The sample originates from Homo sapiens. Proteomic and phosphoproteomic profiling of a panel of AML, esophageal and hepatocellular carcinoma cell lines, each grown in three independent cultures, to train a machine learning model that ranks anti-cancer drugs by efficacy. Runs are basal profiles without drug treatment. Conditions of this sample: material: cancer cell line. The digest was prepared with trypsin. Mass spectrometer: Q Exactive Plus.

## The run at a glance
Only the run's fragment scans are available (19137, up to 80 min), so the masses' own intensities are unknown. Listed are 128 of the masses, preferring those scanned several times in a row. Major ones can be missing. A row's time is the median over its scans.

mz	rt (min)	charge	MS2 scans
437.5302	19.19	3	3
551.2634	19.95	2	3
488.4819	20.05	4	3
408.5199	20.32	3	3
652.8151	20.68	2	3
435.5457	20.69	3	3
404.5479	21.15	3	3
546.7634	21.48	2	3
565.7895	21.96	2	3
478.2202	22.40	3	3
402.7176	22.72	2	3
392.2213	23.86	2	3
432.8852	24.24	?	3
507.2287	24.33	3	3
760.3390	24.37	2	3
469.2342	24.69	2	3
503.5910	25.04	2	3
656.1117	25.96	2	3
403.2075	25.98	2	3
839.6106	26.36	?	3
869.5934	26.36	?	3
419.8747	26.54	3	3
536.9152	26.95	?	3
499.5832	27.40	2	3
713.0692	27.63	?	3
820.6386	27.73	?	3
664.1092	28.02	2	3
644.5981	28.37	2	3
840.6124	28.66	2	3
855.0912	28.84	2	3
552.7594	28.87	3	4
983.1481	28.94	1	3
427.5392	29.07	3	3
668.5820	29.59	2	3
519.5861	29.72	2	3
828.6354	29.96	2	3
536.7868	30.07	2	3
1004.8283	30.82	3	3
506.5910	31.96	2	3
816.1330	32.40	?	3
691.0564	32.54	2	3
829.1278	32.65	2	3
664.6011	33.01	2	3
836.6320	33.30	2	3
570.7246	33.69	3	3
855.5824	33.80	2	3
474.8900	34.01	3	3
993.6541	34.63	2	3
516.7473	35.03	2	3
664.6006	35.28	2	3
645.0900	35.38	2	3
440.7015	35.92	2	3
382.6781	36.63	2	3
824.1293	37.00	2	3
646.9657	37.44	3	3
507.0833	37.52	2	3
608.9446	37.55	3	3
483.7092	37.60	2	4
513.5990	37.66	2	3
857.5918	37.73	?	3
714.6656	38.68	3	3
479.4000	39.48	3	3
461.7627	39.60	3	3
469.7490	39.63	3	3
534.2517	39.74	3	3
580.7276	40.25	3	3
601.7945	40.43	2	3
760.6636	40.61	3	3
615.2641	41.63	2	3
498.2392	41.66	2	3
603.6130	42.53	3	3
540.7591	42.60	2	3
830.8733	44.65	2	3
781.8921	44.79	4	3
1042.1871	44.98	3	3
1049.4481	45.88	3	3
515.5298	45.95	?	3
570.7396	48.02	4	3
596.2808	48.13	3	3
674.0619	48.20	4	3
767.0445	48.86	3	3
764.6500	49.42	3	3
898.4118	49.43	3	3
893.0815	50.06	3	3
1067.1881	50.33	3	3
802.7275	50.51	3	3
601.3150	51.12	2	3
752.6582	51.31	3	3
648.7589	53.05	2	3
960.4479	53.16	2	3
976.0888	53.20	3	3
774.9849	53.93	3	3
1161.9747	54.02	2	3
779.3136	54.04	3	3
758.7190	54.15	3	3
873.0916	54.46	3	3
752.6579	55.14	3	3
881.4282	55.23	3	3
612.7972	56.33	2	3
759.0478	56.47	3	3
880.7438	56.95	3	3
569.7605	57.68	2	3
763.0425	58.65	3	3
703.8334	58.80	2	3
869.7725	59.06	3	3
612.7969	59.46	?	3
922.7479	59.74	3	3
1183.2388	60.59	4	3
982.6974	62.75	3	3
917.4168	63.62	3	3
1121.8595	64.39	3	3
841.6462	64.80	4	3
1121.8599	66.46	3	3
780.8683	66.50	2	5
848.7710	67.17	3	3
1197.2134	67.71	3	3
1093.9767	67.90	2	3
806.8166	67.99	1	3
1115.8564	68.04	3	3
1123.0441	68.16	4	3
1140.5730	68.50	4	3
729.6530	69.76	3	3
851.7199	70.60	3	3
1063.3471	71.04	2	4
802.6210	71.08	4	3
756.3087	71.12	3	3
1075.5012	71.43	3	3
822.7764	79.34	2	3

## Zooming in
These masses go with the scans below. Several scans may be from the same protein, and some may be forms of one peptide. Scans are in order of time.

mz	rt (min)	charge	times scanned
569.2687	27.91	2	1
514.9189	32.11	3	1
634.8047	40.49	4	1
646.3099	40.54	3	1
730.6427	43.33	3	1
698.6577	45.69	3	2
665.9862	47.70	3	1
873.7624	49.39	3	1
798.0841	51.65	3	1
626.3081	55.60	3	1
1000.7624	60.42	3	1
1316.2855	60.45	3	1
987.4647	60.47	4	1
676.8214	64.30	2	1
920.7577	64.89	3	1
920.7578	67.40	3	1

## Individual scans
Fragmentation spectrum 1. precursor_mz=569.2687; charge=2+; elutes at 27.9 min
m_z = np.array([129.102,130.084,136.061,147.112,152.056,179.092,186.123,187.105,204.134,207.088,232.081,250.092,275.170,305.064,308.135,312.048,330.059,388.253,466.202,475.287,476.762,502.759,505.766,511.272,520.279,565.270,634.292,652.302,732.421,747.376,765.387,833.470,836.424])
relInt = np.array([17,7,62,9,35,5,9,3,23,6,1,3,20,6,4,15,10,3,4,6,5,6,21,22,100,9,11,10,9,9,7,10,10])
Suggested sequence: S(ph)HTSAVSIAGK [99%]
Source protein: Echinoderm microtubule-associated protein-like 4 (EML4, Q9HC35)
Ion assignments:
- 129.102: y_1-18
- 147.112: y_1
- 186.123: y_2-18
- 187.105: y_2-17
- 204.134: y_2
- 207.088: b_2-98
- 275.170: y_3
- 305.064: b_2
- 308.135: b_3-98
- 388.253: y_4
- 466.202: b_5-98
- 475.287: y_5
- 476.762: y_10-18(2+)
- 520.279: precursor-98(2+)
- 565.270: b_6-98
- 652.302: b_7-98
- 732.421: y_8
- 765.387: b_8-98
- 833.470: y_9
- 836.424: b_9-98

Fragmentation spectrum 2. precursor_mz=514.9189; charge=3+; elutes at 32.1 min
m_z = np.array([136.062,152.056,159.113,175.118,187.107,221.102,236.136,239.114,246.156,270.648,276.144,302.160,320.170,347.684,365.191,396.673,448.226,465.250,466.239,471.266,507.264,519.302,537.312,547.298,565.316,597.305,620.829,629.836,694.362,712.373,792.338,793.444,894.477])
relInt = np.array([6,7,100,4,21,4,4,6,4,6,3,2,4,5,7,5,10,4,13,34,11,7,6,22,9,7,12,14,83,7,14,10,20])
Suggested sequence: SVAGVHTVPGS(ph)PQAR [99%]
Source protein: Tensin-1 (TNS1, Q9HBL0)
Ion assignments:
- 159.113: a_2
- 175.118: y_1
- 187.107: b_2
- 221.102: int(HT-18)
- 236.136: y_4(2+)
- 239.114: int(HT)
- 246.156: y_2
- 270.648: y_5-98(2+)
- 347.684: y_7-98(2+)
- 365.191: int(AGVH)
- 396.673: y_7(2+)
- 471.266: y_4
- 597.305: y_6-98
- 629.836: y_13-98(2+)
- 694.362: y_7-98
- 792.338: y_7
- 894.477: y_9-98

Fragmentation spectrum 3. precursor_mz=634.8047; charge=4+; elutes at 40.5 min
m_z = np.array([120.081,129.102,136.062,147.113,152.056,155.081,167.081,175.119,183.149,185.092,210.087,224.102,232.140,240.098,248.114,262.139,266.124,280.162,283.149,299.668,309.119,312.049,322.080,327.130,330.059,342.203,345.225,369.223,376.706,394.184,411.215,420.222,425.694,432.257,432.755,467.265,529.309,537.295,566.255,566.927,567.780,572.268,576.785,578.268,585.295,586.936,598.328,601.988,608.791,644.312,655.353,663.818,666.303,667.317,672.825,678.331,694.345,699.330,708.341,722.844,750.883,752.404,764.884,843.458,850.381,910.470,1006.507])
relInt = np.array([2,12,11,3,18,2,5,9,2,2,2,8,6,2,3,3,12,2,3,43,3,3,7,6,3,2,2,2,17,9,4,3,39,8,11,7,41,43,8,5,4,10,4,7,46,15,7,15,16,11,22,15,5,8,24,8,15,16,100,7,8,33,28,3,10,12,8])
Suggested sequence: GAHQGNLASGLHSNAIASPGS(ph)PSLGR [99%]
Source protein: Tensin-1 (TNS1, Q9HBL0)
Ion assignments:
- 155.081: int(PG)
- 167.081: int(SP-18)
- 175.119: y_1
- 185.092: int(SP)
- 232.140: y_2
- 248.114: b_3-18
- 266.124: b_3
- 299.668: y_6-98(2+)
- 322.080: int(PGS(ph))
- 345.225: y_3
- 376.706: y_8-98(2+)
- 394.184: b_4
- 420.222: y_9-98(2+)
- 425.694: y_8(2+)
- 432.257: y_4
- 529.309: y_5
- 598.328: y_6-98
- 655.353: y_7-98
- 663.818: b_14-18(2+)
- 672.825: b_14(2+)
- 678.331: b_7
- 699.330: b_15-18(2+)
- 708.341: b_15(2+)
- 752.404: y_8-98
- 764.884: b_16(2+)
- 850.381: y_8
- 910.470: y_10-98
- 1006.507: b_11

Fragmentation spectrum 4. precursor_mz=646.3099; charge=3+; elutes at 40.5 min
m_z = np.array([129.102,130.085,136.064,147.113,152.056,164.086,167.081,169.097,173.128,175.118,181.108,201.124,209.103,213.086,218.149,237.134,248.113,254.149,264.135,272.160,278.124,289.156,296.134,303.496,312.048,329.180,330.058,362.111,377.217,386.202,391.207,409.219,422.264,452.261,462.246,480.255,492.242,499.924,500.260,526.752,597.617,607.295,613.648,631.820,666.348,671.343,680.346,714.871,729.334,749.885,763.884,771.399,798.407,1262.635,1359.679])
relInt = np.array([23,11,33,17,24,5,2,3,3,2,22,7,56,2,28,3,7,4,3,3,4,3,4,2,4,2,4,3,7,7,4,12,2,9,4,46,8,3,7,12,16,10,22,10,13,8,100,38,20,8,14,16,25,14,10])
Suggested sequence: HASLAPPLS(ph)PDHSSLEAK [99%]
Source protein: Nestin (NES, P48681)
Ion assignments:
- 129.102: y_1-18
- 130.085: y_1-17
- 147.113: y_1
- 169.097: int(AP)
- 181.108: a_2
- 201.124: y_2-17
- 209.103: b_2
- 213.086: int(PD)
- 218.149: y_2
- 254.149: int(ASL-18)
- 272.160: int(ASL)
- 278.124: b_3-18
- 289.156: b_6(2+)
- 296.134: b_3
- 329.180: y_3-18
- 386.202: y_7(2+)
- 391.207: b_4-18
- 409.219: b_4
- 452.261: a_5
- 462.246: b_5-18
- 480.255: b_5
- 492.242: y_9(2+)
- 526.752: y_10-98(2+)
- 613.648: precursor-98(3+)
- 631.820: y_12-98(2+)
- 680.346: y_13-98(2+)
- 729.334: y_13(2+)
- 771.399: y_7
- 1262.635: y_12-98
- 1359.679: y_13-98

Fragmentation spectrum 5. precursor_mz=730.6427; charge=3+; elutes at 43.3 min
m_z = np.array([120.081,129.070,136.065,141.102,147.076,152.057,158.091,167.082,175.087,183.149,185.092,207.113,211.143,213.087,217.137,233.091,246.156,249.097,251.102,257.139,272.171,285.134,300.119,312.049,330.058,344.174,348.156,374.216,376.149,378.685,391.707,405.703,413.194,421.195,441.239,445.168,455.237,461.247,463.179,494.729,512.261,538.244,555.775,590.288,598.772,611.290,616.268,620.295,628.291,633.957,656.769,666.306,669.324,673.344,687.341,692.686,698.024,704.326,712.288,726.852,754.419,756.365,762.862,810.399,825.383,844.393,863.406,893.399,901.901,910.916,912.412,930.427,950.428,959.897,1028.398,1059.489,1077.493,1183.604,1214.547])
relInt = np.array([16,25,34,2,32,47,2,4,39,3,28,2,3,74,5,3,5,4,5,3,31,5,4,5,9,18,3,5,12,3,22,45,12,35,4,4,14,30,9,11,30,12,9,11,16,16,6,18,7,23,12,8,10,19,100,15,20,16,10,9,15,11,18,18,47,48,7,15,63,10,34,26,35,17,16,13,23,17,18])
Suggested sequence: SSPDYSLQHFSSS(ph)PESQAR [95%]
Source protein: Tensin-1 (TNS1, Q9HBL0)
Ion assignments:
- 120.081: immonium F
- 147.076: a_2
- 158.091: y_1-17
- 246.156: y_2
- 300.119: int(SPD)
- 344.174: y_6(2+)
- 374.216: y_3
- 376.149: int(PDY)
- 378.685: y_7-98(2+)
- 413.194: int(QHF)
- 461.247: y_4
- 463.179: int(SPDY)
- 590.288: y_5
- 616.268: b_11-18(2+)
- 656.769: y_11(2+)
- 669.324: y_6-18
- 687.341: y_6
- 704.326: int(PDYSLQ)
- 712.288: y_12-17(2+)
- 756.365: y_7-98
- 910.916: y_16-98(2+)
- 930.427: y_9-98
- 959.897: y_16(2+)
- 1028.398: y_9
- 1077.493: y_10-98
- 1214.547: y_11-98

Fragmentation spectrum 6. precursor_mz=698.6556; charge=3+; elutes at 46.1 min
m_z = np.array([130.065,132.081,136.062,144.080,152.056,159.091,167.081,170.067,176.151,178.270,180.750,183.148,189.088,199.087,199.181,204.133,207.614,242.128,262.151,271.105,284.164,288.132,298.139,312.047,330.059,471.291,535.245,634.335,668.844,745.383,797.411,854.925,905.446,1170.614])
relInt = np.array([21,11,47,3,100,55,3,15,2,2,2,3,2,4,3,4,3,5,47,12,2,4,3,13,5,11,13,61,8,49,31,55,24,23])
Suggested sequence: WTDGSLS(ph)PPAKEPLASDSR [98%]
Source protein: Rho guanine nucleotide exchange factor 11 (ARHGEF11, O15085)
Ion assignments:
- 159.091: immonium W
- 262.151: y_2
- 288.132: b_2
- 535.245: y_5
- 634.335: y_12(2+)
- 668.844: y_13-98(2+)
- 745.383: y_7
- 797.411: y_16-98(2+)
- 854.925: y_17-98(2+)
- 905.446: y_18-98(2+)
- 1170.614: y_11

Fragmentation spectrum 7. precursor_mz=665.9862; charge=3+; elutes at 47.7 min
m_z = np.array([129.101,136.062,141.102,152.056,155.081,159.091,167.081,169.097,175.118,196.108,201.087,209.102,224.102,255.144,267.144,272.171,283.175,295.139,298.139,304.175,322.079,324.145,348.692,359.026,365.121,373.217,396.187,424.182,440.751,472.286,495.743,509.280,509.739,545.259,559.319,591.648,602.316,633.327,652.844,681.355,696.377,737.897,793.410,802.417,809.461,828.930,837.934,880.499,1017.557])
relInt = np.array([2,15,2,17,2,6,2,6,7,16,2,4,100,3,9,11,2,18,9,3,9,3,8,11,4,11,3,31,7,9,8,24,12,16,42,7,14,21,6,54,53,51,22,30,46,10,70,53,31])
Suggested sequence: S(ph)GPAELGTWHALHSVTPR [99%]
Source protein: GAS2-like protein 1 (GAS2L1, Q99501)
Ion assignments:
- 141.102: int(PA-28)
- 155.081: int(GP)
- 159.091: immonium W
- 169.097: int(PA)
- 175.118: y_1
- 201.087: int(AE)
- 209.102: int(HA)
- 224.102: b_3-98
- 255.144: y_2-17
- 272.171: y_2
- 295.139: b_4-98
- 298.139: int(PAE)
- 322.079: b_3
- 324.145: int(WH)
- 348.692: y_6(2+)
- 373.217: y_3
- 424.182: b_5-98
- 440.751: y_8(2+)
- 472.286: y_4
- 509.280: y_9(2+)
- 509.739: b_10-98(2+)
- 545.259: b_11-98(2+)
- 559.319: y_5
- 602.316: y_10(2+)
- 633.327: precursor-98(3+)
- 652.844: y_11(2+)
- 681.355: y_12(2+)
- 696.377: y_6
- 737.897: y_13(2+)
- 793.410: y_14-18(2+)
- 802.417: y_14(2+)
- 809.461: y_7
- 828.930: y_15-18(2+)
- 837.934: y_15(2+)
- 880.499: y_8
- 1017.557: y_9

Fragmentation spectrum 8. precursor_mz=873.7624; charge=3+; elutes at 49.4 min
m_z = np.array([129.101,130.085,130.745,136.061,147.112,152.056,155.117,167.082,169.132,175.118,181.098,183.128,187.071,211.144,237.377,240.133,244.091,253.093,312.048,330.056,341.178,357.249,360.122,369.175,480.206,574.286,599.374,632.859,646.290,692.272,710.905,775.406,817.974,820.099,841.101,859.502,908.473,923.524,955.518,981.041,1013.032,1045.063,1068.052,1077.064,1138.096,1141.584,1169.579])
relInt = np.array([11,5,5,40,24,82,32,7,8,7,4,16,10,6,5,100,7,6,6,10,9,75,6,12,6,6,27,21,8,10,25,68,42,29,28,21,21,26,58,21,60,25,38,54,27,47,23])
Suggested sequence: S(ph)LGEQDQM(ox)TLRPPEKVDLEPLK [90%]
Source protein: Nestin (NES, P48681)
Ion assignments:
- 129.101: y_1-18
- 130.085: y_1-17
- 147.112: y_1
- 187.071: int(GE)
- 211.144: int(PL)
- 240.133: b_3-98
- 244.091: int(QD)
- 253.093: a_2
- 357.249: y_3
- 369.175: b_4-98
- 599.374: y_5
- 632.859: y_11(2+)
- 710.905: y_12(2+)
- 817.974: y_14(2+)
- 841.101: precursor-98(3+)
- 923.524: y_16-64(2+)
- 955.518: y_16(2+)
- 981.041: y_17-64(2+)
- 1013.032: y_17(2+)
- 1045.063: y_18-64(2+)
- 1068.052: y_18-18(2+)
- 1077.064: y_18(2+)
- 1141.584: y_19(2+)

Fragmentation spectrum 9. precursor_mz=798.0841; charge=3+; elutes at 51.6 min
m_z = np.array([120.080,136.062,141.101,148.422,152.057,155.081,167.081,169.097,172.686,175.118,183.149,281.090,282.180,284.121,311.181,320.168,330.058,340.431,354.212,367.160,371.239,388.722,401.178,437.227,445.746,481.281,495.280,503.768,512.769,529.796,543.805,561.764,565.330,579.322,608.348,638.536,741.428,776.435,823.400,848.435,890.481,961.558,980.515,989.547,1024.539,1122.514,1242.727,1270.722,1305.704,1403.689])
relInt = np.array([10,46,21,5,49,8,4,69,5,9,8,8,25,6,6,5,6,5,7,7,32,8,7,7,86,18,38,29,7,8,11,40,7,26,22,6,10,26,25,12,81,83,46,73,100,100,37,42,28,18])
Suggested sequence: PGRPLSPANVPALPGETVTS(ph)PVR [60%]; PGRPLSPANVPALPGET(ph)VTSPVR [20%]; PGRPLSPANVPALPGETVT(ph)SPVR [15%]
Positional isomers that this scan does not fully resolve.
Source protein: MICAL-like protein 2 (MICALL2, Q8IY33)
Ion assignments under the best match:
- 141.101: int(PA-28)
- 155.081: b_2
- 169.097: int(PA)
- 175.118: y_1
- 282.180: int(PAL)
- 284.121: int(PGE)
- 311.181: b_3
- 354.212: y_3-17
- 371.239: y_3
- 388.722: b_8(2+)
- 437.227: b_9-17(2+)
- 445.746: b_9(2+)
- 495.280: b_10(2+)
- 512.769: y_10-98(2+)
- 543.805: b_11(2+)
- 561.764: y_10(2+)
- 579.322: b_12(2+)
- 608.348: b_6
- 741.428: y_7-98
- 776.435: b_8
- 890.481: b_9
- 961.558: a_10
- 989.547: b_10
- 1024.539: y_10-98
- 1122.514: y_10
- 1242.727: a_13
- 1270.722: b_13
- 1305.704: y_13-98
- 1403.689: y_13

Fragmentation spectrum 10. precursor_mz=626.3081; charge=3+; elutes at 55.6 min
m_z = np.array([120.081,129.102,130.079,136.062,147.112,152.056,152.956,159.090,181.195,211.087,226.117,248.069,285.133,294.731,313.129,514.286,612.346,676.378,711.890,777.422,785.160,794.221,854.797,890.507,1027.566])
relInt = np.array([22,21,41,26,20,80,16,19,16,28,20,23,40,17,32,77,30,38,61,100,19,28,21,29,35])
Suggested sequence: T(ph)SWAGAPVHLGQGQFLK [45%]; TS(ph)WAGAPVHLGQGQFLK [45%]
Positional isomers that this scan does not fully resolve.
Source protein: Nestin (NES, P48681)
Ion assignments under the best match:
- 120.081: immonium F
- 129.102: y_1-18
- 147.112: y_1
- 159.090: immonium W
- 226.117: int(GAP)
- 514.286: y_9(2+)
- 612.346: y_11(2+)
- 676.378: y_13(2+)
- 711.890: y_14(2+)
- 777.422: y_7
- 890.507: y_8
- 1027.566: y_9

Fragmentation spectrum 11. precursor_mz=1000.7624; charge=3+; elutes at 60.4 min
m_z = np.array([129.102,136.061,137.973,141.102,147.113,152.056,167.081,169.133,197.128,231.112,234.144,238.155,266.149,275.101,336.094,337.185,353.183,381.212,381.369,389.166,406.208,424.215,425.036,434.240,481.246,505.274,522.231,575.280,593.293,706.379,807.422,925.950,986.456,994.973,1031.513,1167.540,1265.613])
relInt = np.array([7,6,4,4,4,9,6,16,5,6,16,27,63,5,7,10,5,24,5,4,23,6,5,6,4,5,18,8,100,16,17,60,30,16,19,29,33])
Suggested sequence: VSS(ph)PVASGMSS(ph)PSGGSTVSFSHTLPDFSK [30%]; VS(ph)S(ph)PVASGMSSPSGGSTVSFSHTLPDFSK [15%]; VSS(ph)PVAS(ph)GMSSPSGGSTVSFSHTLPDFSK [10%]; VSS(ph)PVASGMS(ph)SPSGGSTVSFSHTLPDFSK [10%]; anything else [35%]
Positional isomers that this scan does not fully resolve.
Source protein: Tensin-1 (TNS1, Q9HBL0), if the peptide is right
Ion assignments under the best match:
- 129.102: y_1-18
- 147.113: y_1
- 169.133: int(PV-28)
- 197.128: int(PV)
- 234.144: y_2
- 336.094: b_3-18
- 353.183: b_4-98
- 381.212: y_3
- 575.280: y_5-18
- 593.293: y_5
- 706.379: y_6
- 807.422: y_7
- 925.950: y_18(2+)
- 1031.513: y_9
- 1265.613: y_11

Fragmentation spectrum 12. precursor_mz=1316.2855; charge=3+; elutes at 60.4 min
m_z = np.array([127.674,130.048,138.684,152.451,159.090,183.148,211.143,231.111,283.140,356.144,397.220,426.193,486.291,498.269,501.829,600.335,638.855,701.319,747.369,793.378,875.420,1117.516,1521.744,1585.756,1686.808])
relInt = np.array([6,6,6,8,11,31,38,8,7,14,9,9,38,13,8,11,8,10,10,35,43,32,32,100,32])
Suggested sequence: SAGQENLETLKS(ph)PETQAPLWTPEEINQGAM(ox)NPLEK [40%]; S(ph)AGQENLETLKSPETQAPLWTPEEINQGAM(ox)NPLEK [10%]; SAGQENLETLKSPET(ph)QAPLWTPEEINQGAM(ox)NPLEK [5%]; SAGQENLET(ph)LKSPETQAPLWTPEEINQGAM(ox)NPLEK [5%]; anything else [40%]
Positional isomers that this scan does not fully resolve.
Source protein: Nestin (NES, P48681), if the peptide is right
Ion assignments under the best match:
- 159.090: immonium W
- 183.148: int(PL-28)
- 211.143: int(PL)
- 356.144: int(PEE)
- 397.220: int(PLW)
- 486.291: y_4
- 498.269: int(PLWT)
- 600.335: y_5
- 747.369: y_6
- 793.378: y_14(2+)
- 875.420: y_8
- 1117.516: y_10
- 1521.744: y_14-64
- 1585.756: y_14
- 1686.808: y_15

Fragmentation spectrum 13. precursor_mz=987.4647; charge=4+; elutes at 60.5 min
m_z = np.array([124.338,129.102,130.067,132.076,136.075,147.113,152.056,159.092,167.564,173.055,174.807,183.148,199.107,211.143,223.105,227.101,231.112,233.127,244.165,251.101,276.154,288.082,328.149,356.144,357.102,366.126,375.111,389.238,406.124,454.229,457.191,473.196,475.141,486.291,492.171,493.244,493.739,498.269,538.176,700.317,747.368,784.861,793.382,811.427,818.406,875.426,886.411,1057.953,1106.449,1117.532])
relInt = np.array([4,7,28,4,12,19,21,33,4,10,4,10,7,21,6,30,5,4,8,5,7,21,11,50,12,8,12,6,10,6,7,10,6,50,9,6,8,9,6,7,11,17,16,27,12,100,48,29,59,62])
Suggested sequence: SAGQENLETLKS(ph)PETQAPLWTPEEINQGAM(ox)NPLEK [60%]; SAGQENLETLKSPETQAPLWT(ph)PEEINQGAM(ox)NPLEK [15%]; SAGQENLET(ph)LKSPETQAPLWTPEEINQGAM(ox)NPLEK [10%]; SAGQENLETLKSPET(ph)QAPLWTPEEINQGAM(ox)NPLEK [5%]
Positional isomers that this scan does not fully resolve.
Source protein: Nestin (NES, P48681)
Ion assignments under the best match:
- 129.102: y_1-18
- 130.067: y_2-17(2+)
- 147.113: y_1
- 159.092: immonium W
- 183.148: int(PL-28)
- 199.107: int(TP)
- 211.143: int(PL)
- 227.101: int(PE)
- 276.154: y_2
- 328.149: int(PET)
- 356.144: int(PEE)
- 389.238: y_3
- 454.229: int(NPLE)
- 457.191: int(TPEE)
- 473.196: b_5
- 486.291: y_4
- 493.244: y_9-18(2+)
- 498.269: int(PLWT)
- 700.317: b_7
- 747.368: y_6
- 784.861: y_14-17(2+)
- 793.382: y_14(2+)
- 811.427: y_8-64
- 818.406: y_7
- 875.426: y_8
- 1117.532: y_10

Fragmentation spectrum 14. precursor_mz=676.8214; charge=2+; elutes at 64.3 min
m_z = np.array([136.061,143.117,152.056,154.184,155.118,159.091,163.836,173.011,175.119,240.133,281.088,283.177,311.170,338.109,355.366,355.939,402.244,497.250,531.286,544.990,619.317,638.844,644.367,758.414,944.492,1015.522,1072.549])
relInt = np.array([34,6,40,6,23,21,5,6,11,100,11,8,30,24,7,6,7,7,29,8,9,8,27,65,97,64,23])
Suggested sequence: S(ph)LGAWNLENLR [99%]
Source protein: Nestin (NES, P48681)
Ion assignments:
- 159.091: immonium W
- 175.119: y_1
- 240.133: b_3-98
- 281.088: b_2
- 311.170: b_4-98
- 338.109: b_3
- 402.244: y_3
- 497.250: b_5-98
- 531.286: y_4
- 644.367: y_5
- 758.414: y_6
- 944.492: y_7
- 1015.522: y_8
- 1072.549: y_9

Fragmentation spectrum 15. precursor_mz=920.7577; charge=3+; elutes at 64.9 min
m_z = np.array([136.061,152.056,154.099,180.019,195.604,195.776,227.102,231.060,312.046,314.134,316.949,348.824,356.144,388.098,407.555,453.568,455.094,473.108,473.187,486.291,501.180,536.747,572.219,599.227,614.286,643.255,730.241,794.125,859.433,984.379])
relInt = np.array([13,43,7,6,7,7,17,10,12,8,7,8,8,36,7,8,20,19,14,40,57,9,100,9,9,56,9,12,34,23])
Suggested sequence: SPETQAPLWT(ph)PEEINQGAMNPLEK [40%]; S(ph)PETQAPLWTPEEINQGAMNPLEK [20%]; anything else [40%]
Positional isomers that this scan does not fully resolve.
Source protein: Nestin (NES, P48681), if the peptide is right
Ion assignments under the best match:
- 314.134: b_3
- 486.291: y_4
- 614.286: b_6
- 859.433: y_8

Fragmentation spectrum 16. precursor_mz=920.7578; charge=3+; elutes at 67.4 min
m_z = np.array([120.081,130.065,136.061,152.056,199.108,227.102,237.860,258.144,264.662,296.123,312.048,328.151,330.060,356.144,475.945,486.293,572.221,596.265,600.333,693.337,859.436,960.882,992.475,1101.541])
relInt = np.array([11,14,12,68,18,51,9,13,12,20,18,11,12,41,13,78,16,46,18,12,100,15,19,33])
Suggested sequence: S(ph)PETQAPLWTPEEINQGAMNPLEK [80%]; SPETQAPLWT(ph)PEEINQGAMNPLEK [5%]; anything else [15%]
Positional isomers that this scan does not fully resolve.
Source protein: Nestin (NES, P48681)
Ion assignments under the best match:
- 199.108: int(TP)
- 227.102: int(PE)
- 258.144: y_2-18
- 296.123: b_3-98
- 328.151: int(PET)
- 356.144: int(PEE)
- 486.293: y_4
- 596.265: b_6-98
- 600.333: y_5
- 859.436: y_8
- 992.475: b_9-98
- 1101.541: y_10

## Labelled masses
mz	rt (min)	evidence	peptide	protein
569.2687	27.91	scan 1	S(ph)HTSAVSIAGK	EML4
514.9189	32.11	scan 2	SVAGVHTVPGS(ph)PQAR	TNS1
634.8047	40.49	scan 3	GAHQGNLASGLHSNAIASPGS(ph)PSLGR	TNS1
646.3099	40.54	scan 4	HASLAPPLS(ph)PDHSSLEAK	NES
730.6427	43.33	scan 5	SSPDYSLQHFSSS(ph)PESQAR	TNS1
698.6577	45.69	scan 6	WTDGSLS(ph)PPAKEPLASDSR	ARHGEF11
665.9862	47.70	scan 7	S(ph)GPAELGTWHALHSVTPR	GAS2L1
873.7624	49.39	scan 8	S(ph)LGEQDQM(ox)TLRPPEKVDLEPLK	NES
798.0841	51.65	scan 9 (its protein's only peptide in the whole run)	PGRPLSPANVPALPGETVTS(ph)PVR (site uncertain)	MICALL2 (rests on one peptide)
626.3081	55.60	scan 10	T(ph)SWAGAPVHLGQGQFLK (site uncertain)	NES
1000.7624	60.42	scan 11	VSS(ph)PVASGMSS(ph)PSGGSTVSFSHTLPDFSK (only a guess)	TNS1, if the peptide is right
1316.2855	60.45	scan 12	SAGQENLETLKS(ph)PETQAPLWTPEEINQGAM(ox)NPLEK (only a guess)	NES, if the peptide is right
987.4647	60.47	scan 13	SAGQENLETLKS(ph)PETQAPLWTPEEINQGAM(ox)NPLEK (site uncertain)	NES
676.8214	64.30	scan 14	S(ph)LGAWNLENLR	NES
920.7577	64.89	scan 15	SPETQAPLWT(ph)PEEINQGAMNPLEK (only a guess)	NES, if the peptide is right
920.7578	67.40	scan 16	S(ph)PETQAPLWTPEEINQGAMNPLEK (site uncertain)	NES

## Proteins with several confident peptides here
- Scans 2, 3 and 5: 3 peptides of Tensin-1 (TNS1, Q9HBL0). These scans cover residues 1249-1267, 1271-1285 and 1381-1406 of its 1839 residues. Scan 11 may belong here too.
- Scans 4, 8, 10, 13, 14 and 16: 6 peptides of Nestin (NES, P48681). These scans cover residues 463-480, 768-789, 831-865, 894-904 and 1589-1605 of its 1621 residues. Scans 12 and 15 may belong here too.